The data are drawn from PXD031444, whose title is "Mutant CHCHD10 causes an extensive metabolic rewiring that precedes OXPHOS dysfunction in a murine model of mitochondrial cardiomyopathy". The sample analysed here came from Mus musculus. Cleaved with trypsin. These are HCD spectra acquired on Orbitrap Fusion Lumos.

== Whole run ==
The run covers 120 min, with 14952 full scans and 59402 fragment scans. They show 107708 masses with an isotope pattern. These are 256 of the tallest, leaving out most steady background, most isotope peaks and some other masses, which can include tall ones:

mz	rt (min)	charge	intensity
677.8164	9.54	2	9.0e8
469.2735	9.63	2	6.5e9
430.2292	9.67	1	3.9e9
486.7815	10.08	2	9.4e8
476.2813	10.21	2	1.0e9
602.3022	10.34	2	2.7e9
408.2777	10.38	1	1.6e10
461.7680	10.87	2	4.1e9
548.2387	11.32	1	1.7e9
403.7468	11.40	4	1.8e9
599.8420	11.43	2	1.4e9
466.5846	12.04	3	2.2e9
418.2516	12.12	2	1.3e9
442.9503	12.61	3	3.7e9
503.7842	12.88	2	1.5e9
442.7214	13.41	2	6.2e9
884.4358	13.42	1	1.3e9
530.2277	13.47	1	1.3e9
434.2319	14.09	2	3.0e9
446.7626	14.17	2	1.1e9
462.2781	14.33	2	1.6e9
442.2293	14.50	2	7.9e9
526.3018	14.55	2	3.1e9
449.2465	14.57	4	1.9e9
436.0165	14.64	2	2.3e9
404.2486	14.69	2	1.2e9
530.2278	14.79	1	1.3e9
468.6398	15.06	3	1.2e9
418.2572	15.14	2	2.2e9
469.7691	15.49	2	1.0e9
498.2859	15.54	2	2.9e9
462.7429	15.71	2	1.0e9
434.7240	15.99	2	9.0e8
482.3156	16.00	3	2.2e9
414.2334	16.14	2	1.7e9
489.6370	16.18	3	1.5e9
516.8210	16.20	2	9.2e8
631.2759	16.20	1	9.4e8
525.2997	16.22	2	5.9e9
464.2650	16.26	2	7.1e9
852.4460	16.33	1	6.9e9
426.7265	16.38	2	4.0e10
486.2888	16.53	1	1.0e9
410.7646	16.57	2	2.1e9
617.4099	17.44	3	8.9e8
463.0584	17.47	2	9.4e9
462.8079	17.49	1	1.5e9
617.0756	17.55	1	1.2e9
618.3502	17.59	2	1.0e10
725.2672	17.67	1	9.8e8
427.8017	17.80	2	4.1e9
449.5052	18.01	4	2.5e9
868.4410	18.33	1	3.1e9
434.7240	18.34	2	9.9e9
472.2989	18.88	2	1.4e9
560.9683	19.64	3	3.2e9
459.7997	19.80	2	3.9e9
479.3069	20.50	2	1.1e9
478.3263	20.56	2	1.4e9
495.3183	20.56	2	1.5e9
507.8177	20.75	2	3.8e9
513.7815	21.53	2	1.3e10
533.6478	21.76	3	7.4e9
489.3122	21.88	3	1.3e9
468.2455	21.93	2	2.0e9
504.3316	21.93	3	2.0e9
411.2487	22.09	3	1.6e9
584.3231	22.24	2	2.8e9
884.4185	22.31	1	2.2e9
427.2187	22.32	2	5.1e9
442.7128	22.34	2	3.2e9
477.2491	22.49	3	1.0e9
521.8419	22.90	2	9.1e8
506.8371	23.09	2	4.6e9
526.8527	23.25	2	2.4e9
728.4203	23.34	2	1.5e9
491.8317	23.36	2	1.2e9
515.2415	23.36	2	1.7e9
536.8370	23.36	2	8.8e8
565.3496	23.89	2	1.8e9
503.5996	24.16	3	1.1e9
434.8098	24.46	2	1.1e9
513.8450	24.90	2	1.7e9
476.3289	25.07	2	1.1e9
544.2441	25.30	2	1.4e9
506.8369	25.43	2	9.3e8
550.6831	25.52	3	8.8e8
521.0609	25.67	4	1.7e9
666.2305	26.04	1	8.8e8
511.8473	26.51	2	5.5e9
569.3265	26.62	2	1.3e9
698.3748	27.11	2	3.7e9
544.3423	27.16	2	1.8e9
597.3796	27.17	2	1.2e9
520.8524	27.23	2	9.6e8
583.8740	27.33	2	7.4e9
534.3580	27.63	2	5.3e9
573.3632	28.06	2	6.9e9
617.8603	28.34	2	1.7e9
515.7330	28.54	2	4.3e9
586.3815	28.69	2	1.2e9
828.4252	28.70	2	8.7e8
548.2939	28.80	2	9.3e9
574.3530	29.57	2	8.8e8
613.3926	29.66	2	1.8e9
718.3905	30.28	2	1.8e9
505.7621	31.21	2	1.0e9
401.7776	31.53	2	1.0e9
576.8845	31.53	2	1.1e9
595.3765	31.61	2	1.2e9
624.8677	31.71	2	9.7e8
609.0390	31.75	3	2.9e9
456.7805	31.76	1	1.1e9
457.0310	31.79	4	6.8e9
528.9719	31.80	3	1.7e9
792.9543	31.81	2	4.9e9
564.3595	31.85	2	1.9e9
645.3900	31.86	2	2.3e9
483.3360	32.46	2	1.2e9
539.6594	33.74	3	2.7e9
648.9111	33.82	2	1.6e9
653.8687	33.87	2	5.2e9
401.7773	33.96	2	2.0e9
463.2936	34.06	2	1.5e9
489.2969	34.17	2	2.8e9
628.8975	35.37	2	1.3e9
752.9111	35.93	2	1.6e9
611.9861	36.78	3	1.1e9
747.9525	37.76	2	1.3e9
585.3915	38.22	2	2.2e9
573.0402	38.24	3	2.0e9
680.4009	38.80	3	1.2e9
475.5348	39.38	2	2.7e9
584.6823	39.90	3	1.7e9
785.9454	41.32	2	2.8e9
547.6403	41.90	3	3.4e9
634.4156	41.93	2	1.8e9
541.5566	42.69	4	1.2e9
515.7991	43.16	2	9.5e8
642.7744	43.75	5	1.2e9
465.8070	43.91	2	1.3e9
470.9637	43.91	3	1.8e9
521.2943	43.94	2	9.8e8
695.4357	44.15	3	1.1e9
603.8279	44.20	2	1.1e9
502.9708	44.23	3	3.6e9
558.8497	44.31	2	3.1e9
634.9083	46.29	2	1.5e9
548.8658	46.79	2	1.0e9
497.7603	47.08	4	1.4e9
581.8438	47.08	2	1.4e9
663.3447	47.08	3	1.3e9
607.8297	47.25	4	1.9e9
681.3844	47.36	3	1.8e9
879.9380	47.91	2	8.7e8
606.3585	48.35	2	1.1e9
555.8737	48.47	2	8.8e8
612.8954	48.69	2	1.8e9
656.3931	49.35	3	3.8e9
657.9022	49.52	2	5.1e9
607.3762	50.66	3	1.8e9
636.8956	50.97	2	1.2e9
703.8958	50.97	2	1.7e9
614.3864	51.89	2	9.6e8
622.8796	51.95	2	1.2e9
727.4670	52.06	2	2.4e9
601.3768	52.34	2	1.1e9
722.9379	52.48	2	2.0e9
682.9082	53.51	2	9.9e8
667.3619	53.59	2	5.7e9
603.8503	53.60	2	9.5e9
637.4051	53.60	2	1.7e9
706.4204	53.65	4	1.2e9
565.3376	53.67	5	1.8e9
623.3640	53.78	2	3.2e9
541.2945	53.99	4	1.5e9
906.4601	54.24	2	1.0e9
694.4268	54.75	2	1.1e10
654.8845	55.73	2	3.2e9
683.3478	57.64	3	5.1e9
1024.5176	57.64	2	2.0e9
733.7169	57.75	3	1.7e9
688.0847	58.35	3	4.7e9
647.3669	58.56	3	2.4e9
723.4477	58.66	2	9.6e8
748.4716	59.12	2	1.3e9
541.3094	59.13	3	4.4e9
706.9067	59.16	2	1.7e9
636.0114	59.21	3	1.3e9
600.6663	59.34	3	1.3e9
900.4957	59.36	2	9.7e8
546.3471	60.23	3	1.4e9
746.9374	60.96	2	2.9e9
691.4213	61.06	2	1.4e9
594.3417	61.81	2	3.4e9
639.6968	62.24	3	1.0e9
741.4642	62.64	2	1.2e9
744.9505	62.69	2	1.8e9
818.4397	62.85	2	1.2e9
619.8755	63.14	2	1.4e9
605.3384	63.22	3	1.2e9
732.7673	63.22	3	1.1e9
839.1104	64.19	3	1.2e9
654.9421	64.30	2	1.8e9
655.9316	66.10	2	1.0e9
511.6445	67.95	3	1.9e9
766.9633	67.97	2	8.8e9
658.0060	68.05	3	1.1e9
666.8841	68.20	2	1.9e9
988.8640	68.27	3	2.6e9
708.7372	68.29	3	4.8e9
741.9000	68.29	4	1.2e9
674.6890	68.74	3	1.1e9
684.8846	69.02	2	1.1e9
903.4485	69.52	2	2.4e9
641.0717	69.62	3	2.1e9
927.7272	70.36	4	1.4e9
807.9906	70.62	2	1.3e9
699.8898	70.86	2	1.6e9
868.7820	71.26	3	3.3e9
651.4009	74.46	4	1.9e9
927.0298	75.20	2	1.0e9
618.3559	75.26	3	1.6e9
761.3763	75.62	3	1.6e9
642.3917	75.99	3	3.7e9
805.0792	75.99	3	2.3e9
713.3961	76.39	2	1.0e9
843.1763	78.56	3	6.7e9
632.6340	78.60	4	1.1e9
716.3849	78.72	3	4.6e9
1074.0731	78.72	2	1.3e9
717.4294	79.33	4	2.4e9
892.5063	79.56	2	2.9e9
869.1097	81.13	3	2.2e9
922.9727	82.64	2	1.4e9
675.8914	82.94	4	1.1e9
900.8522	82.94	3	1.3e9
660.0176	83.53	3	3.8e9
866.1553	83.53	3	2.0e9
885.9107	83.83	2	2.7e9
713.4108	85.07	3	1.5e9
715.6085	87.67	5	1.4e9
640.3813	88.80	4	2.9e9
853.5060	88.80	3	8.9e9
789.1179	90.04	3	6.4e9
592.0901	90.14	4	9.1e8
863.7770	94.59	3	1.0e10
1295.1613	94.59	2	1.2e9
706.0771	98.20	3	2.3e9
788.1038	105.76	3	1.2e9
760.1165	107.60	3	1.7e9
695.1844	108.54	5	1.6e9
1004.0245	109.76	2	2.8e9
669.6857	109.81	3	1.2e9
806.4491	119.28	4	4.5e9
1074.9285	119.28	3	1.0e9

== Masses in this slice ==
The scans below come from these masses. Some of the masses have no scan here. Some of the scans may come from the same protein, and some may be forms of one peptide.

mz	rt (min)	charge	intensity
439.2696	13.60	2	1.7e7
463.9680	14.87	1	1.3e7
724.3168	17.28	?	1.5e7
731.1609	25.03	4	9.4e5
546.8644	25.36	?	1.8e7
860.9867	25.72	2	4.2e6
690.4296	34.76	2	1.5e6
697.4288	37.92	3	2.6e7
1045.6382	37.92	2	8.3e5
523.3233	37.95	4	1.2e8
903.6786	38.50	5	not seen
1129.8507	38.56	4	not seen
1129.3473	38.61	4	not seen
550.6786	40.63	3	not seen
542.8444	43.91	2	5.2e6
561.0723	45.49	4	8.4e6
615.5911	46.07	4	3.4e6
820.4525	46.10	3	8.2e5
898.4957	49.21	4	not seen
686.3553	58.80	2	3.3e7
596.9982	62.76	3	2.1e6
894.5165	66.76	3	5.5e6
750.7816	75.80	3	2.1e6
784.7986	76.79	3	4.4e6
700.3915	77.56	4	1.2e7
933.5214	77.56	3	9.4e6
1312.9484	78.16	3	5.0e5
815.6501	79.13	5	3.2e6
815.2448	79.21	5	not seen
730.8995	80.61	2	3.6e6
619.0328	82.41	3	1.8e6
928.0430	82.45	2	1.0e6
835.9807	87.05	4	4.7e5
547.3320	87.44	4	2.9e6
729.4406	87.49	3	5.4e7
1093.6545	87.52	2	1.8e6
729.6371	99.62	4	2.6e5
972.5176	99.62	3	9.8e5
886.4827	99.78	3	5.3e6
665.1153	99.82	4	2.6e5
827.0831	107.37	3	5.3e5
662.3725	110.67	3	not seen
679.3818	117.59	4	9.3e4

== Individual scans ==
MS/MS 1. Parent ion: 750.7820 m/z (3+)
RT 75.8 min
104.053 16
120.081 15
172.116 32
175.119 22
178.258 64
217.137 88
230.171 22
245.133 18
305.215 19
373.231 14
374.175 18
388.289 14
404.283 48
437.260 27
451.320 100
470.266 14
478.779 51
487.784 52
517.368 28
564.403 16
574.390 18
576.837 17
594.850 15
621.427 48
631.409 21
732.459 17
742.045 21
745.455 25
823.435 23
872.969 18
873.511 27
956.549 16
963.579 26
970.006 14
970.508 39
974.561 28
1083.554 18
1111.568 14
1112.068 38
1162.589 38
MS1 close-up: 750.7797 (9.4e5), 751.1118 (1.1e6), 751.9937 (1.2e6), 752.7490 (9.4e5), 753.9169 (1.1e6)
Identified fragments: intact tag at 305.22 | b1+ at 404.28 | y1+ at 451.32 | b2+ at 517.37 | y2+ at 564.40 | b3+ at 574.39 | y3+ at 621.43 | b4+ at 631.41 | y4-H2O+ at 732.46 | b5+ at 745.46 | b6+ at 873.51 | b7-H2O+ at 956.55 | y6+ at 963.58 | b7+ at 974.56
Sequences that fit:
1. [+304.2071]-VLGGNQTLTVNVEGIK[+304.2071] (0.99)
Protein: Nuclear pore complex protein Nup54 (Nup54, Q8BTS4)

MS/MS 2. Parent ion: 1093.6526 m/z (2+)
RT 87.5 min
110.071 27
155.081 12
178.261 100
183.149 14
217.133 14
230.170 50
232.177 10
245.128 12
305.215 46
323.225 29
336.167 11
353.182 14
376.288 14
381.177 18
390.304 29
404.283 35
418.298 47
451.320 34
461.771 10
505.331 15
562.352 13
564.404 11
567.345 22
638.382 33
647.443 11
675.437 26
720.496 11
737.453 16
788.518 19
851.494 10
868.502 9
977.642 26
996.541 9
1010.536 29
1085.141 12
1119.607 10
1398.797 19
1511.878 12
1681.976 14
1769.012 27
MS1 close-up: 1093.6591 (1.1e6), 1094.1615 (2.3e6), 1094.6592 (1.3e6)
Identified fragments: intact tag at 305.22 | a1+ at 390.30 | b1+ at 418.30 | y1+ at 451.32 | b2+ at 505.33 | b3+ at 562.35 | y2+ at 564.40 | a4+ at 647.44 | b4+ at 675.44 | y4+ at 720.50 | b5+ at 788.52 | b13++ at 868.50 | y6+ at 977.64 | precursor-NH3++ at 1085.14 | y9+ at 1398.80 | y10+ at 1511.88 | y12+ at 1681.98 | y13+ at 1769.01
Sequences that fit:
1. [+304.2071]-ISGLIYEETRGVLK[+304.2071] (0.99)
Protein: Histone H4 (H4c1, P62806)

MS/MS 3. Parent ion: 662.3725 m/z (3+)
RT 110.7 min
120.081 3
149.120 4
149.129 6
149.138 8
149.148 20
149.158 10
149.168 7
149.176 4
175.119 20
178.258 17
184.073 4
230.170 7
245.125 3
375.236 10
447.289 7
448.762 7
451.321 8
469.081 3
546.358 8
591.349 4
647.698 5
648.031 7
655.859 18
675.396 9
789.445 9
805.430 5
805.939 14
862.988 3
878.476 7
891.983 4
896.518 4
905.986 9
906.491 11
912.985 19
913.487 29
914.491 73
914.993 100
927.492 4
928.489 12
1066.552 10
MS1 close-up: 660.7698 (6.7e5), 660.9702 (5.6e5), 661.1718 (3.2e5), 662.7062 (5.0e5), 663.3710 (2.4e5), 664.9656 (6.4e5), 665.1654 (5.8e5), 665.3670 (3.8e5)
Identified fragments: Imm-F at 120.08 | y1+ at 175.12 | y2-NH3+ at 245.13 | y3+ at 375.24 | b2+ at 447.29 | b3+ at 546.36 | y11++ at 655.86 | b4+ at 675.40 | b5+ at 789.45 | y14++ at 805.43 | y9-NH3+ at 1066.55
Sequences that fit:
1. [+304.2071]-AAVENLPTFLVELSR and a sodium ion in place of a proton (+21.982 Da), position not fixed by the fragments (0.90)
Protein: Importin subunit beta-1 (Kpnb1, P70168)

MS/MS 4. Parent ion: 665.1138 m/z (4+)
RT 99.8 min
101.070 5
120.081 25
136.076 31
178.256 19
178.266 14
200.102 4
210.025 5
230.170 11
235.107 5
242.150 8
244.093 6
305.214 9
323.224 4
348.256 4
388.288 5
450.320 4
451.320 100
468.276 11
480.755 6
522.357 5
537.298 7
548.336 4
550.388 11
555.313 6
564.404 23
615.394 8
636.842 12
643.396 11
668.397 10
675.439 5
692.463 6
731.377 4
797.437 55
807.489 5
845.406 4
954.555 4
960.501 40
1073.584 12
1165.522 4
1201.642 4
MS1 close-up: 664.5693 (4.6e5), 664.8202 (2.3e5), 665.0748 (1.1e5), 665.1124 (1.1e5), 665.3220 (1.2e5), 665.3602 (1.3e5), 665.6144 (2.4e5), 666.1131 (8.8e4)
Identified fragments: Imm-Q at 101.07 | Imm-F at 120.08 | Imm-Y at 136.08 | int(QA) at 200.10 | int(SF) at 235.11 | int(IQ) at 242.15 | int(DQ) at 244.09 | intact tag at 305.21 | y1+ at 451.32 | b1+ at 468.28 | b2-H2O+ at 537.30 | b2+ at 555.31 | y2+ at 564.40 | y9++ at 636.84 | b3+ at 668.40 | y3-NH3+ at 675.44 | y3+ at 692.46 | b4+ at 797.44 | y4+ at 807.49 | y5+ at 954.56 | b5+ at 960.50 | b6+ at 1073.58 | b7+ at 1201.64
Sequences that fit:
1. [+304.2071]-YSLEYIQALSGSSFDQIK[+304.2071] (0.99)
Protein: Uroporphyrinogen-III synthase (Uros, P51163)

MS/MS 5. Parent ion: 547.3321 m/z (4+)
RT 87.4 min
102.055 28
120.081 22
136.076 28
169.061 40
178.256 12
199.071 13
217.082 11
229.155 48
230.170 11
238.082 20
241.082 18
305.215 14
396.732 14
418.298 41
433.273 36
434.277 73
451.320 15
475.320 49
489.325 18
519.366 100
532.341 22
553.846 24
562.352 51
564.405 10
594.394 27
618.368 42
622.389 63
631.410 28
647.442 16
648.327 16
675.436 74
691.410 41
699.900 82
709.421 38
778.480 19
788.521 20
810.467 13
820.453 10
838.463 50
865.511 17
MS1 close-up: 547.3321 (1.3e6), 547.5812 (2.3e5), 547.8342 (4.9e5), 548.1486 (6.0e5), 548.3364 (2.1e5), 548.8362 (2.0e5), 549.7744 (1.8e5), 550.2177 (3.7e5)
The same neutral mass as scan 2, at another charge and at about the same time. The peaks in common include that scan's b1+, b3+, b4+, b5+, y1+ and y2+.
Identified fragments: Imm-E at 102.06 | Imm-Y at 136.08 | intact tag at 305.22 | b1+ at 418.30 | y1+ at 451.32 | y6++ at 489.33 | y7++ at 553.85 | b3+ at 562.35 | y2+ at 564.41 | y8++ at 618.37 | a4+ at 647.44 | b4+ at 675.44 | y9++ at 699.90 | b5+ at 788.52
Sequences that fit:
1. [+304.2071]-ISGLIYEETRGVLK[+304.2071] (0.99)
Protein: Histone H4 (H4c1, P62806)

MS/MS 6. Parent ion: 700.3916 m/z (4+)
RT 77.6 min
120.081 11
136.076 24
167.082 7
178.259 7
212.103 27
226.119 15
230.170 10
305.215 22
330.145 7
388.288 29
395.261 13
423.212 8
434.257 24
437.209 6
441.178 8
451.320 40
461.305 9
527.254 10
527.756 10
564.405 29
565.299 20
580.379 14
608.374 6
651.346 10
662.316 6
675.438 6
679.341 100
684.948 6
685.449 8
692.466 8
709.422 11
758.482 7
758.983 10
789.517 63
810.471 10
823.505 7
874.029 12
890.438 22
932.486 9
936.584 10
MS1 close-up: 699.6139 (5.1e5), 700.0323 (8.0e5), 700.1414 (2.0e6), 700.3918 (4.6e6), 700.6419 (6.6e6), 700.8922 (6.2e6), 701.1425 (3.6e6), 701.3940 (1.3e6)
Identified fragments: Imm-F at 120.08 | Imm-Y at 136.08 | int(NP) at 212.10 | int(PQ) at 226.12 | intact tag at 305.22 | y4++ at 395.26 | b1+ at 434.26 | y1+ at 451.32 | y2+ at 564.41 | b2+ at 565.30 | int(FK[+304.2071]) at 580.38 | a3+ at 651.35 | b3-NH3+ at 662.32 | y3-NH3+ at 675.44 | b3+ at 679.34 | y6++ at 684.95 | y6++ isotope at 685.45 | y3+ at 692.47 | int(EFK[+304.2071]) at 709.42 | y7++ at 758.48 | y7++ isotope at 758.98 | y4+ at 789.52 | int(TEFK[+304.2071]) at 810.47 | b5+ at 890.44 | y5+ at 936.58
Sequences that fit:
1. [+304.2071]-EMNPNYTEFK[+304.2071]FPQIK[+304.2071] (0.99)
Protein: Glycogen synthase kinase-3 alpha (Gsk3a, Q2NL51) (or a close relative)

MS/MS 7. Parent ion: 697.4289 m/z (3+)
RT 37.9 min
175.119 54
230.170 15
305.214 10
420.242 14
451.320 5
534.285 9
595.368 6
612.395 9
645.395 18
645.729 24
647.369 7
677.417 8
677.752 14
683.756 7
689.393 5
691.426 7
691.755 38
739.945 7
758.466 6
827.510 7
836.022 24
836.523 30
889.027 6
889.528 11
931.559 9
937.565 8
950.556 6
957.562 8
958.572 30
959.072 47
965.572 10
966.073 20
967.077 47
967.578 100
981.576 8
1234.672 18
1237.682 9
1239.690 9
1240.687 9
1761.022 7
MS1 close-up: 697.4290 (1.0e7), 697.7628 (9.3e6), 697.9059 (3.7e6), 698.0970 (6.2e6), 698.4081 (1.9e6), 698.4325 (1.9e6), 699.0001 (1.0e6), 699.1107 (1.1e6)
Identified fragments: y1+ at 175.12 | intact tag at 305.21 | b1+ at 420.24 | b2+ at 534.29 | y5-NH3+ at 595.37 | y5+ at 612.40 | b3+ at 647.37 | precursor-H2O+++ at 691.43 | precursor-NH3+++ at 691.76 | b8++ at 739.95 | y12-NH3++ at 827.51 | y12++ at 836.02 | y12++ isotope at 836.52
Sequences that fit:
1. [+304.2071]-DNIQGITK[+304.2071]PAIRR (0.90)
Protein: Histone H4 (H4c1, P62806)

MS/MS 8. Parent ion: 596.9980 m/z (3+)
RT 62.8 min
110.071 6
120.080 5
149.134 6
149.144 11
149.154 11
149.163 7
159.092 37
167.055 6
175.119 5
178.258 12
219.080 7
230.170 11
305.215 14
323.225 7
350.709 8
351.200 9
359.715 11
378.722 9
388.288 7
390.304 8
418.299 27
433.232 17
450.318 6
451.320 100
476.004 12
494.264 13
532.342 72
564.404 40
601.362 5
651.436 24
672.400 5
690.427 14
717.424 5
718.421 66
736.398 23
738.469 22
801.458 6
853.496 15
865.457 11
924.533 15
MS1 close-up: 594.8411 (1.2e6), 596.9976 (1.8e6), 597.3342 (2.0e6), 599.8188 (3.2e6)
Identified fragments: Imm-W at 159.09 | int(M[+15.9949]A) at 219.08 | intact tag at 305.22 | a1+ at 390.30 | b1+ at 418.30 | y1+ at 451.32 | b2+ at 532.34 | y2+ at 564.40 | y3+ at 651.44 | a3+ at 690.43 | b3+ at 718.42 | y4+ at 738.47 | b4-CH4SO+ at 801.46 | y5+ at 853.50 | b4+ at 865.46 | y6+ at 924.53
Sequences that fit:
1. [+304.2071]-INWM[+15.9949]ADSSLK[+304.2071] (0.99)
Protein: Malonyl-CoA decarboxylase, mitochondrial (Mlycd, Q99J39)

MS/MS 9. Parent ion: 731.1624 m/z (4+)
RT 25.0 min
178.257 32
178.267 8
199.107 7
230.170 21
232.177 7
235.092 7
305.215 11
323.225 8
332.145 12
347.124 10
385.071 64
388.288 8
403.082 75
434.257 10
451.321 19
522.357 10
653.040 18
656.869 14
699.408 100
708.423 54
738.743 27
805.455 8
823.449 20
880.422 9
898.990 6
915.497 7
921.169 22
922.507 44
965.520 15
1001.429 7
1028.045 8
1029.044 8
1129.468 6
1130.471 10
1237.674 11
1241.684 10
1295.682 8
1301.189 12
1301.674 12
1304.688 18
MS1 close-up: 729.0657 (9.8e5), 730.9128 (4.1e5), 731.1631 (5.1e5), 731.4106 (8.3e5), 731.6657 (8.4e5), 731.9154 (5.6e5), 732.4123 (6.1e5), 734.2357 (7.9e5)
Identified fragments: intact tag at 305.22 | b1+ at 434.26 | y1+ at 451.32 | y2+ at 522.36 | b9+++ at 653.04 | b6++ at 656.87 | y4+ at 708.42 | b12+++ at 738.74 | y10++ at 805.46 | y5+ at 823.45 | b5+ at 880.42 | y7+ at 965.52
Sequences that fit:
1. [+304.2071]-ESTEEK[+304.2071]PK[+304.2071]DAADGEAK[+304.2071] (0.99)
Protein: Brain acid soluble protein 1 (Basp1, Q91XV3)

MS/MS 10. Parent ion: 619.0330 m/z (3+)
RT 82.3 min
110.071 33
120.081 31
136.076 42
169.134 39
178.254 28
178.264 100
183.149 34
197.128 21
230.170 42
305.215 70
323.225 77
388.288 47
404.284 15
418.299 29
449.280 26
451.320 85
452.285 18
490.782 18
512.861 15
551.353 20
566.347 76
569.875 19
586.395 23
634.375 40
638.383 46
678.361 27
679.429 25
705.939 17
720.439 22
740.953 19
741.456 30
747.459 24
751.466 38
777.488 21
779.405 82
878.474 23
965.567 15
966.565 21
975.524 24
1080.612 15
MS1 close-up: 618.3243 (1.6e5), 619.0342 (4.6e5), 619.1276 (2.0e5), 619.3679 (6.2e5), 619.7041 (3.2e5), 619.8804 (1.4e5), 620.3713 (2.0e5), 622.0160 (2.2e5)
Identified fragments: Imm-F at 120.08 | intact tag at 305.22 | y1+ at 451.32 | b1+ at 452.29 | b2+ at 551.35 | y2+ at 566.35 | b3+ at 638.38 | y3+ at 679.43 | b4+ at 751.47 | b6+ at 965.57
Sequences that fit:
1. [+304.2071]-FVSLVDNPIDK[+304.2071] (0.99)
Protein: Leucine-rich repeat-containing protein 2 (Lrrc2, Q8VDB8)

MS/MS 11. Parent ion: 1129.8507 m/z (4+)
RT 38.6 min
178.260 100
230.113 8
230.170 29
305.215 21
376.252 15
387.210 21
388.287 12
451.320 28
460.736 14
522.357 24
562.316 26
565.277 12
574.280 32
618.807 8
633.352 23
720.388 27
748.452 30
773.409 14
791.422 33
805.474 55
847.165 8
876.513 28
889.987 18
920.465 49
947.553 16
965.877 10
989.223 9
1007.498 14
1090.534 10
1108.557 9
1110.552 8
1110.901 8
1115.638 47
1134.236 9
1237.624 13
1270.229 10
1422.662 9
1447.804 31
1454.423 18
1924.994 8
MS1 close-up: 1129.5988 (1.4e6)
Identified fragments: int(ASA) at 230.11 | intact tag at 305.22 | b1+ at 376.25 | y1+ at 451.32 | y2+ at 522.36 | b3+ at 562.32 | b4+ at 633.35 | b5+ at 720.39 | y4+ at 748.45 | b6-H2O+ at 773.41 | b6+ at 791.42 | y5+ at 805.47 | y6+ at 876.51 | b7+ at 920.47 | y7+ at 947.55 | b8+ at 1007.50 | b9-H2O+ at 1090.53 | y9+ at 1115.64 | b13+ at 1422.66
Sequences that fit:
1. [+304.2071]-AGEASAESTGAADGAAPEEGEAK[+304.2071]K[+304.2071]TEAPAAAGPEAK[+304.2071] as its M+2 isotope (0.90)
Protein: Brain acid soluble protein 1 (Basp1, Q91XV3)

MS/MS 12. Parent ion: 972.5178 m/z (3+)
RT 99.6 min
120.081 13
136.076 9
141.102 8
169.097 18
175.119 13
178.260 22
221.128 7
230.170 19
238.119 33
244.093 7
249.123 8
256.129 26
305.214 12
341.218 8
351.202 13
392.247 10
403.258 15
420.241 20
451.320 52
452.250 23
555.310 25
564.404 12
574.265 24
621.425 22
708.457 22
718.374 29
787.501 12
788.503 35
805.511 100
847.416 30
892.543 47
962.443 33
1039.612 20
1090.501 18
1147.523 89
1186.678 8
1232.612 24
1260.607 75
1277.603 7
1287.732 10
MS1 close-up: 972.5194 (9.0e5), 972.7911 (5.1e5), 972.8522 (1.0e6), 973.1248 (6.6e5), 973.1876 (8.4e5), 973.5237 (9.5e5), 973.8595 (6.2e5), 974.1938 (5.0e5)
Identified fragments: Imm-F at 120.08 | Imm-Y at 136.08 | int(PA-CO) at 141.10 | int(PA) at 169.10 | int(TF-CO) at 221.13 | int(PAS-H2O) at 238.12 | int(DQ) at 244.09 | int(TF) at 249.12 | int(PAS) at 256.13 | intact tag at 305.21 | b1+ at 392.25 | y5++ at 403.26 | y1+ at 451.32 | b2+ at 555.31 | y2+ at 564.40 | y3+ at 621.43 | y4+ at 708.46 | b3+ at 718.37 | y5-H2O+ at 787.50 | y5+ at 805.51 | b4+ at 847.42 | y6+ at 892.54 | b5+ at 962.44 | y7+ at 1039.61 | b6+ at 1090.50 | b7+ at 1147.52 | y8+ at 1186.68 | a8+ at 1232.61 | b8+ at 1260.61 | y9+ at 1287.73
Sequences that fit:
1. [+304.2071]-SYYEDQGIPASITFFSPSGLK[+304.2071] (0.99)
Protein: Uroporphyrinogen-III synthase (Uros, P51163)

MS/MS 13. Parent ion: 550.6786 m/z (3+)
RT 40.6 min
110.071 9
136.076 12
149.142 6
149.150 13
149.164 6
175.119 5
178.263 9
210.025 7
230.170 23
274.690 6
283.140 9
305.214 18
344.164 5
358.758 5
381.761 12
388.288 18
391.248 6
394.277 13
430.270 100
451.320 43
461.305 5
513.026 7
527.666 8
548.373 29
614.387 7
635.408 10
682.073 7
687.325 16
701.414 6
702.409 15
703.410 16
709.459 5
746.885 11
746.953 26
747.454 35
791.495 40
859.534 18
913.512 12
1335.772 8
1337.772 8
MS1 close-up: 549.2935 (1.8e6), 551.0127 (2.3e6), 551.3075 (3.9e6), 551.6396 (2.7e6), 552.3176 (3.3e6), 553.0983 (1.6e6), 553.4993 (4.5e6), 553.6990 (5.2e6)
Identified fragments: y2++ at 274.69 | intact tag at 305.21 | b5++ at 430.27 | y1+ at 451.32 | y2+ at 548.37 | y3+ at 635.41 | y5+ at 791.50 | b5+ at 859.53
Sequences that fit:
1. [+304.2071]-IRGIN[+0.9840]GVSPK[+304.2071] (0.60)
2. other (0.40)
Protein: Large ribosomal subunit protein uL30 (Rpl7, P14148), if the peptide is right

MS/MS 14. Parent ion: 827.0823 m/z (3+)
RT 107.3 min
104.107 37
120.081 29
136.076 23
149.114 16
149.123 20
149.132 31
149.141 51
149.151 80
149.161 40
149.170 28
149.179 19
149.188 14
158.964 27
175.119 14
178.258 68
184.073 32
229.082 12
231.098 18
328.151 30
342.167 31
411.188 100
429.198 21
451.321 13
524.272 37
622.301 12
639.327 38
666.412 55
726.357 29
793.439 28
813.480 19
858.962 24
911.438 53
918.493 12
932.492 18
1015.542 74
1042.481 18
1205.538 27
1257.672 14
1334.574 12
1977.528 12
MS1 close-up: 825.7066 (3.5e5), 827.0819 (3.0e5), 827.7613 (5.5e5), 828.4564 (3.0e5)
Identified fragments: none
Sequences that fit: unassigned

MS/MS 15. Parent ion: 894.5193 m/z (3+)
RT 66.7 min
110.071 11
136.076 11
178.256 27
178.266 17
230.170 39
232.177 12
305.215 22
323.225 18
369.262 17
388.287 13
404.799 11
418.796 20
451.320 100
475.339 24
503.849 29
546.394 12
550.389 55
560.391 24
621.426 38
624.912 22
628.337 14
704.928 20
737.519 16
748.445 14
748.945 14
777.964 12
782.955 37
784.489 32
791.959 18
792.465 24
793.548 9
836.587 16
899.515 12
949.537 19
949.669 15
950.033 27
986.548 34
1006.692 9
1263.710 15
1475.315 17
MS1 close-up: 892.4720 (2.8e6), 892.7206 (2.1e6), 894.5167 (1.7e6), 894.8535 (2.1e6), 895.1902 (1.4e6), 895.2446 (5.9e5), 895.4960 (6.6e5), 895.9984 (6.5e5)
Identified fragments: Imm-Y at 136.08 | intact tag at 305.22 | b1++ at 369.26 | b2++ at 418.80 | y1+ at 451.32 | b3++ at 475.34 | b4++ at 503.85 | y2+ at 550.39 | b5++ at 560.39 | y3+ at 621.43 | b6++ at 624.91 | b7++ at 704.93 | b1+ at 737.52 | b8++ at 748.45 | b8++ isotope at 748.95 | b9-H2O++ at 782.96 | y4+ at 784.49 | b9++ at 791.96 | b9++ isotope at 792.47 | b2+ at 836.59 | y5+ at 899.52 | b12++ at 949.54 | b3+ at 949.67 | b12++ isotope at 950.03 | y6+ at 986.55 | b4+ at 1006.69
Sequences that fit:
1. [+304.2071]-K[+304.2071]VIGIEC[+57.0215]SSISDYAVK[+304.2071] (0.99)
Protein: Protein arginine N-methyltransferase 1 (Prmt1, Q9JIF0)

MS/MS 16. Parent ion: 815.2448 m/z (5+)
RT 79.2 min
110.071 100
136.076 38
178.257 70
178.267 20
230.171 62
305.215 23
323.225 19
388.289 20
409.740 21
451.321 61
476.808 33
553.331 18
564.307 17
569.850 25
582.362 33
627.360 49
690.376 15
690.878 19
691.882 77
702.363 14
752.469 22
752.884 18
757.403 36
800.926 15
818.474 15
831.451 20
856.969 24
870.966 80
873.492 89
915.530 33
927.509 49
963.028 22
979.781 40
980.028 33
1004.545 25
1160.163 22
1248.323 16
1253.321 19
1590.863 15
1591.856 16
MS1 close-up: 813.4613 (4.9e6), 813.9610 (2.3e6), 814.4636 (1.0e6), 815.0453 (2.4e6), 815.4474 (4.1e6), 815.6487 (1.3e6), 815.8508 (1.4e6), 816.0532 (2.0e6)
Identified fragments: Imm-H at 110.07 | Imm-Y at 136.08 | intact tag at 305.22 | y1+ at 451.32 | b3++ at 476.81 | b4++ at 569.85 | y2+ at 582.36 | b5++ at 627.36 | b6++ at 691.88 | y4+ at 752.47 | b7++ at 757.40 | int(PADK[+304.2071]D) at 831.45 | b9++ at 870.97 | y10++ at 873.49 | y5+ at 915.53 | b10++ at 927.51 | b11++ at 963.03 | b12-H2O++ at 1004.55
Sequences that fit:
1. [+304.2071]-SQK[+304.2071]WDEMNILATYHPADK[+304.2071]DYGLMK[+304.2071] as its M+1 isotope (0.99)
Protein: Protein phosphatase inhibitor 2 (Ppp1r2, Q9DCL8)

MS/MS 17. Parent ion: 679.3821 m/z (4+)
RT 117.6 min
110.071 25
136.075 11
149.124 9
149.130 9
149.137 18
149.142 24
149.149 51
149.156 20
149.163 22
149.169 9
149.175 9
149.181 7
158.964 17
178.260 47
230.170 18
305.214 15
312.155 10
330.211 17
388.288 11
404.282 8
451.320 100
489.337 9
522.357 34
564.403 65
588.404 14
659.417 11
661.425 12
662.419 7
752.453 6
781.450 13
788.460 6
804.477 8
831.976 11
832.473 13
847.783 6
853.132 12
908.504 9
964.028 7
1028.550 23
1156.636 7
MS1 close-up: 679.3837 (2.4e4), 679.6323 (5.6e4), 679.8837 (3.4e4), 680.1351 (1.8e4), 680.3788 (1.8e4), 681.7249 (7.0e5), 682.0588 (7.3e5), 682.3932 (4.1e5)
Identified fragments: Imm-H at 110.07 | Imm-Y at 136.08 | intact tag at 305.21 | y3++ at 330.21 | b1+ at 404.28 | y1+ at 451.32 | y2+ at 522.36 | y3+ at 659.42 | b11++ at 781.45 | y4+ at 788.46 | b12++ at 831.98 | b12++ isotope at 832.47 | b5+ at 908.50 | b14++ at 964.03 | b15++ at 1028.55
Sequences that fit:
1. [+304.2071]-VFLEN[+0.9840]VIRDAVTYTEHAK[+304.2071] (0.85)
2. other (0.15)
Protein: Histone H4 (H4c1, P62806)

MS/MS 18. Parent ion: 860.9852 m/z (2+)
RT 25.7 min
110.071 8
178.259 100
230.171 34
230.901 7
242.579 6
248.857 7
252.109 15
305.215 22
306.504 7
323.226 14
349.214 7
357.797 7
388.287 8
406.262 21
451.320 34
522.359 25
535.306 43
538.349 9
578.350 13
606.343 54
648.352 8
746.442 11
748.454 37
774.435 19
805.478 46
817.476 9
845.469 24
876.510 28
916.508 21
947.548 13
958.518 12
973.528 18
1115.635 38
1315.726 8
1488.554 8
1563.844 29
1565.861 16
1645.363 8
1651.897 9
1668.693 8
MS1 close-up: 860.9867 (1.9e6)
Identified fragments: intact tag at 305.22 | b1+ at 406.26 | y1+ at 451.32 | y2+ at 522.36 | b2+ at 535.31 | a3+ at 578.35 | b3+ at 606.34 | a5+ at 746.44 | y4+ at 748.45 | b5+ at 774.44 | y5+ at 805.48 | a6+ at 817.48 | b6+ at 845.47 | y6+ at 876.51 | b7+ at 916.51 | y7+ at 947.55 | b8+ at 973.53 | y9+ at 1115.64 | y11+ at 1315.73
Sequences that fit:
1. [+304.2071]-TEAPAAAGPEAK[+304.2071] (0.90)
Protein: Brain acid soluble protein 1 (Basp1, Q91XV3)

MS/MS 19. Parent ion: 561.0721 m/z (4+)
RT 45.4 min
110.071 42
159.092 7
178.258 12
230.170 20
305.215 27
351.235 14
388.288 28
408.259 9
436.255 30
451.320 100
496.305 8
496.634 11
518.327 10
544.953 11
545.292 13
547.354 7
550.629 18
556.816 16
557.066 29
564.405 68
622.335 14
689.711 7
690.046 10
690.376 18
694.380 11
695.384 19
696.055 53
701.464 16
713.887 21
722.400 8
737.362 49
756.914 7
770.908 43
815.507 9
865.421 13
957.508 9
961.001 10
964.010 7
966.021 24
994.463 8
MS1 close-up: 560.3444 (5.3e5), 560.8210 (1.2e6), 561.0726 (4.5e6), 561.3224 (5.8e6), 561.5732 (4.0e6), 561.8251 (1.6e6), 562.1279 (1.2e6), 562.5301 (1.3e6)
Identified fragments: Imm-H at 110.07 | Imm-W at 159.09 | intact tag at 305.22 | y3++ at 351.24 | y4++ at 408.26 | b1+ at 436.26 | y1+ at 451.32 | int(K[+304.2071]N) at 547.35 | precursor-NH3++++ at 556.82 | precursor-NH3++++ isotope at 557.07 | y2+ at 564.41 | b2+ at 622.34 | y3+ at 701.46 | b6++ at 713.89 | b3+ at 737.36 | b7++ at 770.91 | y4+ at 815.51 | b4+ at 865.42 | b5+ at 994.46
Sequences that fit:
1. [+304.2071]-MWDQEK[+304.2071]NHLK[+304.2071] (0.99)
Protein: NADPH-dependent 3-demethoxyubiquinone 3-hydroxylase, mitochondrial (Coq7, P97478)

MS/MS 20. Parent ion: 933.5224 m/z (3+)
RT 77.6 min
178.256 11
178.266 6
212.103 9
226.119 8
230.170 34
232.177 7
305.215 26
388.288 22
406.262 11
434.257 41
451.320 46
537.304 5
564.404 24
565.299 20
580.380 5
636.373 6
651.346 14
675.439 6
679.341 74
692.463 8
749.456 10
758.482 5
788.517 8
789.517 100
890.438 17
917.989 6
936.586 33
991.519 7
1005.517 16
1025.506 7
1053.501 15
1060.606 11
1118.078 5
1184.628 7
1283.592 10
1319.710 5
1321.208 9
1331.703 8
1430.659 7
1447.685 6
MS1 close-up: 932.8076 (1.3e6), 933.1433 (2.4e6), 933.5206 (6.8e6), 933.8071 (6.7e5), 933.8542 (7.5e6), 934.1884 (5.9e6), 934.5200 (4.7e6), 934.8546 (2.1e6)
The same neutral mass as scan 6, at another charge and at about the same time. Recurring here: that scan's b3+, b5+, y1+, y2+, y3+, y4+, y5+ and y7++.
Identified fragments: int(NP) at 212.10 | int(PQ) at 226.12 | intact tag at 305.22 | a1+ at 406.26 | b1+ at 434.26 | y1+ at 451.32 | a2+ at 537.30 | y2+ at 564.40 | b2+ at 565.30 | int(FK[+304.2071]) at 580.38 | a3+ at 651.35 | y3-NH3+ at 675.44 | b3+ at 679.34 | y3+ at 692.46 | y7++ at 758.48 | y4+ at 789.52 | b5+ at 890.44 | y5+ at 936.59 | b11++ at 1005.52 | a6+ at 1025.51 | b6+ at 1053.50 | y12++ at 1060.61 | b13++ at 1118.08 | b8+ at 1283.59 | b9+ at 1430.66
Sequences that fit:
1. [+304.2071]-EMNPNYTEFK[+304.2071]FPQIK[+304.2071] (0.99)
Protein: Glycogen synthase kinase-3 alpha (Gsk3a, Q2NL51) (or a close relative)

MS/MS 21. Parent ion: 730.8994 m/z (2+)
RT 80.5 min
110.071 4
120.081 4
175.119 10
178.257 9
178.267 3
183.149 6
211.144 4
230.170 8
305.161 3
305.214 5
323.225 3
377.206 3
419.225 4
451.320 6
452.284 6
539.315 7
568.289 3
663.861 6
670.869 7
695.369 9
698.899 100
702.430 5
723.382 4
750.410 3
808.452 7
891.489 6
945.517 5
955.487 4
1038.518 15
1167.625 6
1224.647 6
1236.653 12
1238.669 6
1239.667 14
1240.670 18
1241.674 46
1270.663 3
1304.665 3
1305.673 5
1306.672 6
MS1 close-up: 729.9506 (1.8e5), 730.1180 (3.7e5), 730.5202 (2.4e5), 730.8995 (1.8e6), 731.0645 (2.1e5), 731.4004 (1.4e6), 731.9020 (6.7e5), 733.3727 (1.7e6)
Identified fragments: Imm-F at 120.08 | y1+ at 175.12 | y2-NH3+ at 305.16 | intact tag at 305.21 | b1+ at 452.28 | b3+ at 695.37 | precursor-CH4SO++ at 698.90 | y6-CH4SO+ at 702.43 | b4+ at 808.45 | b5-CH4SO+ at 891.49 | y8-CH4SO+ at 945.52 | b5+ at 955.49
Sequences that fit:
1. [+304.2071]-FNELM[+15.9949]IAFR (0.90)
Protein: NADPH-dependent 3-demethoxyubiquinone 3-hydroxylase, mitochondrial (Coq7, P97478)

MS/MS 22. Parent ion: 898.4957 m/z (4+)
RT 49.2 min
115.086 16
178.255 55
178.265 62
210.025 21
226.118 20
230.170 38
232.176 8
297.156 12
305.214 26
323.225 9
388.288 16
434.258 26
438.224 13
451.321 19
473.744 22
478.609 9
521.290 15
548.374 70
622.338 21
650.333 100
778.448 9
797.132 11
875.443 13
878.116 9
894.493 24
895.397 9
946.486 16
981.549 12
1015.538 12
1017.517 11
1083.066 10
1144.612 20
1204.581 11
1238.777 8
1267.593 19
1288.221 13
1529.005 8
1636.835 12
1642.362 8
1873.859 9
Identified fragments: int(PQA) at 297.16 | intact tag at 305.21 | b1+ at 434.26 | y1+ at 451.32 | b2+ at 521.29 | y2+ at 548.37 | a3+ at 622.34 | b3+ at 650.33 | y8++ at 778.45 | b5+ at 875.44 | b6+ at 946.49 | b7+ at 1017.52 | b15++ at 1083.07
Sequences that fit:
1. [+304.2071]-ESEPQAAADATEVK[+304.2071]ESTEEK[+304.2071]PK[+304.2071] (0.99)
Protein: Brain acid soluble protein 1 (Basp1, Q91XV3)

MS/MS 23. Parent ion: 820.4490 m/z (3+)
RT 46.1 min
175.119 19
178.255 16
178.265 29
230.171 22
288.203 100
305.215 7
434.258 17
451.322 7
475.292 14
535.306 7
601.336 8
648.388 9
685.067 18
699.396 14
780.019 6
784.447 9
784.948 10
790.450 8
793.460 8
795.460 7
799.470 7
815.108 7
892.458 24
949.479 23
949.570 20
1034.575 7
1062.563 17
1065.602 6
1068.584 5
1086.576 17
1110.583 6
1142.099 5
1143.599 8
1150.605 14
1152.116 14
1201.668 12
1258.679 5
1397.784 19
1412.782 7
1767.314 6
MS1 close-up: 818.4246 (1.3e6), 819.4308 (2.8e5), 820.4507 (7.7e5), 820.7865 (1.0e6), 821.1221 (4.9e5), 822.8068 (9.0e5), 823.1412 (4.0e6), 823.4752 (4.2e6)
Identified fragments: y1+ at 175.12 | y2+ at 288.20 | intact tag at 305.22 | b1+ at 434.26 | y6++ at 475.29 | b2+ at 535.31 | y8++ at 601.34 | b3+ at 648.39 | y10++ at 699.40 | y12++ at 784.45 | y12++ isotope at 784.95 | b5+ at 892.46 | b6+ at 949.48 | y6+ at 949.57 | a7+ at 1034.58 | b7+ at 1062.56 | b15++ at 1086.58 | y8+ at 1201.67 | b9+ at 1258.68 | y10+ at 1397.78
Sequences that fit:
1. [+304.2071]-ETLEDGLPVHDGK[+304.2071]GDIR (0.99)
Protein: Heme oxygenase 2 (Hmox2, O70252)

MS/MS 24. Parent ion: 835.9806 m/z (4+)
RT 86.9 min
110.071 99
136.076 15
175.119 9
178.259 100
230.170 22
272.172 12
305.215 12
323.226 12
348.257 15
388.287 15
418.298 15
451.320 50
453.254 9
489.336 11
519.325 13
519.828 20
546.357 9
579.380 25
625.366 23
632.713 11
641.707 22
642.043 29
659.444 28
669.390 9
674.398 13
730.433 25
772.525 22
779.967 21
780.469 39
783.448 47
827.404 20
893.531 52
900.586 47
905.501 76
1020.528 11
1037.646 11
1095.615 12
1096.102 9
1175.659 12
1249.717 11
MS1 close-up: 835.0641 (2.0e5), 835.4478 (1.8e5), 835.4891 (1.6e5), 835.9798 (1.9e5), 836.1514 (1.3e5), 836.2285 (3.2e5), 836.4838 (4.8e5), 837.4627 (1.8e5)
Identified fragments: Imm-H at 110.07 | intact tag at 305.22 | b1+ at 418.30 | y1+ at 451.32 | y5++ at 453.25 | b2+ at 489.34 | b7++ at 519.33 | b3+ at 546.36 | y2+ at 579.38 | b9++ at 625.37 | b15+++ at 641.71 | b15+++ isotope at 642.04 | b4+ at 659.44 | int(PIVINH) at 674.40 | b11++ at 730.43 | b5+ at 772.53 | b12++ at 779.97 | b12++ isotope at 780.47 | b14++ at 893.53 | b6+ at 900.59 | y5+ at 905.50 | y6+ at 1020.53 | b7+ at 1037.65 | b9+ at 1249.72
Sequences that fit:
1. [+304.2071]-LAGLLQHPDPIVINHVISVDPNDQK[+304.2071] (0.99)
Protein: SWI/SNF-related matrix-associated actin-dependent regulator of chromatin subfamily D member 2 (Smarcd2, Q99JR8)

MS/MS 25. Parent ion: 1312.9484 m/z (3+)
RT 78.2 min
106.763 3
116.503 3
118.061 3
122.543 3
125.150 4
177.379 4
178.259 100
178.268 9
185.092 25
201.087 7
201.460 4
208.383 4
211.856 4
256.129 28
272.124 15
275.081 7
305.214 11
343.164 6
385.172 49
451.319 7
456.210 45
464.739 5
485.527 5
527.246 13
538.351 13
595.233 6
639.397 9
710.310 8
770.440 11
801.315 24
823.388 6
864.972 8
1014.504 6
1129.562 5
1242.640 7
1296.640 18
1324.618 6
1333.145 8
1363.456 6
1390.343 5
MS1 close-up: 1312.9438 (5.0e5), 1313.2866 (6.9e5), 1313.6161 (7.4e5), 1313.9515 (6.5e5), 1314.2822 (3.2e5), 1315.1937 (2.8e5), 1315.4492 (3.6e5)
Identified fragments: b2+ at 185.09 | int(AE) at 201.09 | b3+ at 256.13 | int(AAE) at 272.12 | int(NC[+57.0215]) at 275.08 | intact tag at 305.21 | int(AAEA) at 343.16 | b4+ at 385.17 | y1+ at 451.32 | b5+ at 456.21 | b6+ at 527.25 | y2+ at 538.35 | y3+ at 639.40 | y4+ at 770.44 | b8+ at 801.32 | y10++ at 864.97 | y6+ at 1014.50 | y9+ at 1296.64
Sequences that fit:
1. [+42.0106]-AAAEAANC[+57.0215]IMEVSC[+57.0215]GQAESSEK[+304.2071]PNAEDMTSK[+304.2071] (0.90)
Protein: a variant or close relative of Protein arginine N-methyltransferase 1 (Prmt1, Q9JIF0)

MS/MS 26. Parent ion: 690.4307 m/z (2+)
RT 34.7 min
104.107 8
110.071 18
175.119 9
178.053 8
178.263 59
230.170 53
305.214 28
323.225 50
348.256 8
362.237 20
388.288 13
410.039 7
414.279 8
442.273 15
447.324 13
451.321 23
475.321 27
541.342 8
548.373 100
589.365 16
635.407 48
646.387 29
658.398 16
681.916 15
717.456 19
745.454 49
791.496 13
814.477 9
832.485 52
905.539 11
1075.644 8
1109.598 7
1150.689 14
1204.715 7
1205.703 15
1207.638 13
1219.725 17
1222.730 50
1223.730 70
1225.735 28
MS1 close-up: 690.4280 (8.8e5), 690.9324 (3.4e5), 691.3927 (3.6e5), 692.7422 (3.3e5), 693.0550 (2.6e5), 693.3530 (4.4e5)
Identified fragments: intact tag at 305.21 | b1+ at 362.24 | a2+ at 447.32 | y1+ at 451.32 | b2+ at 475.32 | y2+ at 548.37 | b3+ at 589.37 | y3+ at 635.41 | b4+ at 646.39 | precursor-NH3++ at 681.92 | a5+ at 717.46 | b5+ at 745.45 | y5+ at 791.50 | b6-H2O+ at 814.48 | b6+ at 832.49 | y6+ at 905.54
Sequences that fit:
1. [+304.2071]-GINGVSPK[+304.2071] (0.99)
Protein: Large ribosomal subunit protein uL30 (Rpl7, P14148)

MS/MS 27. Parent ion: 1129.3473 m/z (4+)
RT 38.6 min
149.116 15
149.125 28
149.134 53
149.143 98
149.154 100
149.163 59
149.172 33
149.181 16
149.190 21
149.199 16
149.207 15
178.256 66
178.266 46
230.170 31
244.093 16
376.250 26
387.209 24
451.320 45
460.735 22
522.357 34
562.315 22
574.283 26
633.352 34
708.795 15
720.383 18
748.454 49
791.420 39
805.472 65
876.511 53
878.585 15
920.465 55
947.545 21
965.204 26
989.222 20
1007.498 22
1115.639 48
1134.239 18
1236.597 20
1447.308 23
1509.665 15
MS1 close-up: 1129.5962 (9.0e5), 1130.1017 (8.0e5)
Relative to scan 18, the neutral mass is about 2793.40 Da heavier. Recurring here: scan 18's y1+, y2+, y4+, y5+, y6+, y7+ and y9+.
Identified fragments: int(ADG) at 244.09 | b1+ at 376.25 | y1+ at 451.32 | y2+ at 522.36 | b3+ at 562.32 | b4+ at 633.35 | b5+ at 720.38 | y4+ at 748.45 | b6+ at 791.42 | y5+ at 805.47 | y6+ at 876.51 | b7+ at 920.47 | y7+ at 947.55 | y20+++ at 965.20 | b8+ at 1007.50 | y9+ at 1115.64 | b11+ at 1236.60 | y20++ at 1447.31
Sequences that fit:
1. [+304.2071]-AGEASAESTGAADGAAPEEGEAK[+304.2071]K[+304.2071]TEAPAAAGPEAK[+304.2071] (0.90)
Protein: Brain acid soluble protein 1 (Basp1, Q91XV3)

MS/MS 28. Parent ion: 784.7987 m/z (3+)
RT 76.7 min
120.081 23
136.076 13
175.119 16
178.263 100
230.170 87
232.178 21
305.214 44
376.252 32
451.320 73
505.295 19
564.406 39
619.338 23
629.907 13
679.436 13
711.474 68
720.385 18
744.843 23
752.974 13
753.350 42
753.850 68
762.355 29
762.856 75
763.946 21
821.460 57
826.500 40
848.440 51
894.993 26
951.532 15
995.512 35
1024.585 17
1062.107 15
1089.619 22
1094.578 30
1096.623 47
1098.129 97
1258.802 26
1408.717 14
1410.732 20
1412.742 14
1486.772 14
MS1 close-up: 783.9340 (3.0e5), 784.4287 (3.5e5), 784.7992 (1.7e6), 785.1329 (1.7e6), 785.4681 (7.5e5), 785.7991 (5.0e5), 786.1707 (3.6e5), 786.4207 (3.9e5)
Identified fragments: Imm-F at 120.08 | intact tag at 305.21 | b1+ at 376.25 | y1+ at 451.32 | b2+ at 505.30 | y2+ at 564.41 | b3+ at 619.34 | y5++ at 629.91 | y6++ at 679.44 | y3+ at 711.47 | b4+ at 720.39 | y7++ at 752.97 | b8++ at 763.95 | b9++ at 821.46 | y4+ at 826.50 | b5+ at 848.44 | b10++ at 894.99 | b11++ at 951.53 | b6+ at 995.51 | b7+ at 1094.58 | y5+ at 1258.80
Sequences that fit:
1. [+304.2071]-AENTQFVK[+304.2071]DFLK[+304.2071] (0.99)
Protein: Heme oxygenase 2 (Hmox2, O70252)

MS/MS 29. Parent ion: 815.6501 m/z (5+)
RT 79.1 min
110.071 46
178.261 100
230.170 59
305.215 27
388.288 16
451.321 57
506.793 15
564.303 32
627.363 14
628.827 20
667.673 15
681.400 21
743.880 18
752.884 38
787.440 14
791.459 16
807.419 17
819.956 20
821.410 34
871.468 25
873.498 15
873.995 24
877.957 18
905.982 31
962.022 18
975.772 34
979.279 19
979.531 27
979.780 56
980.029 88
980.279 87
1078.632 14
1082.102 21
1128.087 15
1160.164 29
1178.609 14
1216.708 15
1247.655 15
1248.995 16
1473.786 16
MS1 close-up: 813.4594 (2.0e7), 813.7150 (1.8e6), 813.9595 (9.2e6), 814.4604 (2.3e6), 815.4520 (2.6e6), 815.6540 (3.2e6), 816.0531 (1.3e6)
Identified fragments: Imm-H at 110.07 | intact tag at 305.22 | y1+ at 451.32 | b5++ at 627.36 | y10++ at 873.50 | y10++ isotope at 874.00 | b16++ at 1247.66
Sequences that fit:
1. [+304.2071]-SQK[+304.2071]WDEMNILATYHPADK[+304.2071]DYGLMK[+304.2071] as its M+3 isotope (0.55)
2. [+304.2071]-SQK[+304.2071]WDEMN[+0.9840]ILATYHPADK[+304.2071]DYGLMK[+304.2071] as its M+2 isotope (0.05)
3. other (0.40)
A deamidated peptide is hard to tell from a heavier isotope of the unmodified one.
Protein: Protein phosphatase inhibitor 2 (Ppp1r2, Q9DCL8), if the peptide is right

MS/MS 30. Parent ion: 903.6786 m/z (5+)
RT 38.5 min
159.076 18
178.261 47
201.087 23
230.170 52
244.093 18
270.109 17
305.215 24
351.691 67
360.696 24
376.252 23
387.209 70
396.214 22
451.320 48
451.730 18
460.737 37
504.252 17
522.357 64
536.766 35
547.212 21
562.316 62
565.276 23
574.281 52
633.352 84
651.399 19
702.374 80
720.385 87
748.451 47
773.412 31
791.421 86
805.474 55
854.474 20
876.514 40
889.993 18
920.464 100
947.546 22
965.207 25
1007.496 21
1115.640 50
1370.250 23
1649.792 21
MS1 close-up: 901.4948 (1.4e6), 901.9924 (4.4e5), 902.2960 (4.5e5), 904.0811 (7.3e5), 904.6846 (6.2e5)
The same neutral mass as scan 27, at another charge and at about the same time. The peaks in common include that scan's y1+, y2+, y4+, y5+, y6+, y7+, y9+ and y20+++.
Identified fragments: int(AS) at 159.08 | int(EA) at 201.09 | int(ADG) at 244.09 | intact tag at 305.22 | b1+ at 376.25 | y1+ at 451.32 | y2+ at 522.36 | b3+ at 562.32 | b4+ at 633.35 | y3+ at 651.40 | b5-H2O+ at 702.37 | b5+ at 720.39 | y4+ at 748.45 | b6-H2O+ at 773.41 | b6+ at 791.42 | y5+ at 805.47 | y6+ at 876.51 | b7+ at 920.46 | y7+ at 947.55 | y20+++ at 965.21 | b8+ at 1007.50 | y9+ at 1115.64
Sequences that fit:
1. [+304.2071]-AGEASAESTGAADGAAPEEGEAK[+304.2071]K[+304.2071]TEAPAAAGPEAK[+304.2071] (0.90)
Protein: Brain acid soluble protein 1 (Basp1, Q91XV3)

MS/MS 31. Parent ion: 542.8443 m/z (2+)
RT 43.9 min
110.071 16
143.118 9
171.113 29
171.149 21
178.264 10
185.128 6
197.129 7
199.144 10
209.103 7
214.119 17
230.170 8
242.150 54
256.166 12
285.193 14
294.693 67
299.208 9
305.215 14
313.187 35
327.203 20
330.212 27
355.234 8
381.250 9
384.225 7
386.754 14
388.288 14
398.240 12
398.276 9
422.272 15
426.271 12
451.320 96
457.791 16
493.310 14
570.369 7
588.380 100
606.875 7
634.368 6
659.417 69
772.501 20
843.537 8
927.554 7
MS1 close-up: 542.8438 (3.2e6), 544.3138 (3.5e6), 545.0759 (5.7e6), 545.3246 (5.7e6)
Identified fragments: Imm-H at 110.07 | int(IA) at 185.13 | b2+ at 242.15 | int(IAA) at 256.17 | a3+ at 285.19 | intact tag at 305.22 | b3+ at 313.19 | b4+ at 384.23 | y4++ at 386.75 | y5++ at 422.27 | y1+ at 451.32 | y2-H2O+ at 570.37 | y2+ at 588.38 | b6+ at 634.37 | y4+ at 772.50 | y5+ at 843.54
Sequences that fit:
1. QIAAIHK[+304.2071] (0.95)
Protein: Structural maintenance of chromosomes protein 3 (Smc3, Q9CW03)

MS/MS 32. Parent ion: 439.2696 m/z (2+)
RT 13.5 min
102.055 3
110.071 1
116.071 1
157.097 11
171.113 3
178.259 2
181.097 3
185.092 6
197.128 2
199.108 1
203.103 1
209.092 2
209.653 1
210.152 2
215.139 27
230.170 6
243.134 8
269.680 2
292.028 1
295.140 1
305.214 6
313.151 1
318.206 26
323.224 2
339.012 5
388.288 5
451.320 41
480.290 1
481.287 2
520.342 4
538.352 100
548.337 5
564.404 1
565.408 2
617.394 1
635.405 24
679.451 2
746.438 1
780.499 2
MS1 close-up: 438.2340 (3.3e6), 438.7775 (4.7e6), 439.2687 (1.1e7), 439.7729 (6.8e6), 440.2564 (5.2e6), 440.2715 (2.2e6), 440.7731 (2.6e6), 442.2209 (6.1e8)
Identified fragments: none
Sequences that fit: not identified

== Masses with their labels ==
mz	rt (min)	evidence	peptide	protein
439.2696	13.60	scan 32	unlabelled	-
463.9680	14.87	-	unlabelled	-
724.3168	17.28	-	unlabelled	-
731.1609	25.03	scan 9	[+304.2071]-ESTEEK[+304.2071]PK[+304.2071]DAADGEAK[+304.2071]	Basp1
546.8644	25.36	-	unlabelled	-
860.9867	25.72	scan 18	[+304.2071]-TEAPAAAGPEAK[+304.2071]	Basp1
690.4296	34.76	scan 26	[+304.2071]-GINGVSPK[+304.2071]	Rpl7
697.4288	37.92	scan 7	[+304.2071]-DNIQGITK[+304.2071]PAIRR	H4c1
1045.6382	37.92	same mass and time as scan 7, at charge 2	[+304.2071]-DNIQGITK[+304.2071]PAIRR	H4c1
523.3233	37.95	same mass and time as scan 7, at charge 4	[+304.2071]-DNIQGITK[+304.2071]PAIRR	H4c1
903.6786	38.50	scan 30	[+304.2071]-AGEASAESTGAADGAAPEEGEAK[+304.2071]K[+304.2071]TEAPAAAGPEAK[+304.2071]	Basp1
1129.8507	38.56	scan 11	[+304.2071]-AGEASAESTGAADGAAPEEGEAK[+304.2071]K[+304.2071]TEAPAAAGPEAK[+304.2071] as its M+2 isotope	Basp1
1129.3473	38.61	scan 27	[+304.2071]-AGEASAESTGAADGAAPEEGEAK[+304.2071]K[+304.2071]TEAPAAAGPEAK[+304.2071]	Basp1
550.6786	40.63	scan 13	[+304.2071]-IRGIN[+0.9840]GVSPK[+304.2071] (uncertain)	Rpl7, if the peptide is right
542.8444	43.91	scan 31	QIAAIHK[+304.2071]	Smc3
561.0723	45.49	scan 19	[+304.2071]-MWDQEK[+304.2071]NHLK[+304.2071]	Coq7
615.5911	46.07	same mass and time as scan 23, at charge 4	[+304.2071]-ETLEDGLPVHDGK[+304.2071]GDIR	Hmox2
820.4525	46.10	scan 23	[+304.2071]-ETLEDGLPVHDGK[+304.2071]GDIR	Hmox2
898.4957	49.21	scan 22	[+304.2071]-ESEPQAAADATEVK[+304.2071]ESTEEK[+304.2071]PK[+304.2071]	Basp1
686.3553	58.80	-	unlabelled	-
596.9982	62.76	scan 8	[+304.2071]-INWM[+15.9949]ADSSLK[+304.2071]	Mlycd
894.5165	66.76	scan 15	[+304.2071]-K[+304.2071]VIGIEC[+57.0215]SSISDYAVK[+304.2071]	Prmt1
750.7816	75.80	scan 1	[+304.2071]-VLGGNQTLTVNVEGIK[+304.2071]	Nup54
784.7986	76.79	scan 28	[+304.2071]-AENTQFVK[+304.2071]DFLK[+304.2071]	Hmox2
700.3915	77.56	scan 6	[+304.2071]-EMNPNYTEFK[+304.2071]FPQIK[+304.2071]	Gsk3a (or a close relative)
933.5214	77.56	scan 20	[+304.2071]-EMNPNYTEFK[+304.2071]FPQIK[+304.2071]	Gsk3a (or a close relative)
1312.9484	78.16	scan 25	[+42.0106]-AAAEAANC[+57.0215]IMEVSC[+57.0215]GQAESSEK[+304.2071]PNAEDMTSK[+304.2071]	a variant or close relative of Prmt1
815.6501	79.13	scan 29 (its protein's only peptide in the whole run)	[+304.2071]-SQK[+304.2071]WDEMNILATYHPADK[+304.2071]DYGLMK[+304.2071] as its M+3 isotope (uncertain)	Ppp1r2, if the peptide is right (rests on one peptide)
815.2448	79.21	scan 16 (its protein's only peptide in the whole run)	[+304.2071]-SQK[+304.2071]WDEMNILATYHPADK[+304.2071]DYGLMK[+304.2071] as its M+1 isotope	Ppp1r2 (rests on one peptide)
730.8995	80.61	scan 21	[+304.2071]-FNELM[+15.9949]IAFR	Coq7
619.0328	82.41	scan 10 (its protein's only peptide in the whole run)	[+304.2071]-FVSLVDNPIDK[+304.2071]	Lrrc2 (rests on one peptide)
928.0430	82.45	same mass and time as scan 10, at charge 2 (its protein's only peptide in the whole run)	[+304.2071]-FVSLVDNPIDK[+304.2071]	Lrrc2 (rests on one peptide)
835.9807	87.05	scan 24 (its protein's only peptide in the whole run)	[+304.2071]-LAGLLQHPDPIVINHVISVDPNDQK[+304.2071]	Smarcd2 (rests on one peptide)
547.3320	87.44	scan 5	[+304.2071]-ISGLIYEETRGVLK[+304.2071]	H4c1
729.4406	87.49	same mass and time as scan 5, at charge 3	[+304.2071]-ISGLIYEETRGVLK[+304.2071]	H4c1
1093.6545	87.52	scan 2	[+304.2071]-ISGLIYEETRGVLK[+304.2071]	H4c1
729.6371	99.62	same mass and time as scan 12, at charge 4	[+304.2071]-SYYEDQGIPASITFFSPSGLK[+304.2071]	Uros
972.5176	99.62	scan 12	[+304.2071]-SYYEDQGIPASITFFSPSGLK[+304.2071]	Uros
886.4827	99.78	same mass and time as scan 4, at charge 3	[+304.2071]-YSLEYIQALSGSSFDQIK[+304.2071]	Uros
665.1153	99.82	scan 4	[+304.2071]-YSLEYIQALSGSSFDQIK[+304.2071]	Uros
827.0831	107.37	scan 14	unlabelled	-
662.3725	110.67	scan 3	[+304.2071]-AAVENLPTFLVELSR + a sodium ion in place of a proton (+21.982 Da) (site open)	Kpnb1
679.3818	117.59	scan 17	[+304.2071]-VFLEN[+0.9840]VIRDAVTYTEHAK[+304.2071]	H4c1

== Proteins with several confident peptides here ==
- Scans 2, 5, 7 and 17: 3 peptides of Histone H4 (H4c1, P62806). These scans cover residues 25-37 and 47-78 of its 103 residues.
- Scans 4 and 12: 2 peptides of Uroporphyrinogen-III synthase (Uros, P51163). These scans cover residues 182-220 of its 265 residues.
- Scans 9, 11, 18, 22, 27 and 30: 4 peptides of Brain acid soluble protein 1 (Basp1, Q91XV3). These scans cover residues 39-68 and 124-159 of its 226 residues.
- Scans 15 and 25: 2 peptides of Protein arginine N-methyltransferase 1 (Prmt1, Q9JIF0) or of its close relatives.
- Scans 19 and 21: 2 peptides of NADPH-dependent 3-demethoxyubiquinone 3-hydroxylase, mitochondrial (Coq7, P97478). These scans cover residues 86-95 and 97-105 of its 217 residues.
- Scans 23 and 28: 2 peptides of Heme oxygenase 2 (Hmox2, O70252). These scans cover residues 47-58 and 246-262 of its 315 residues.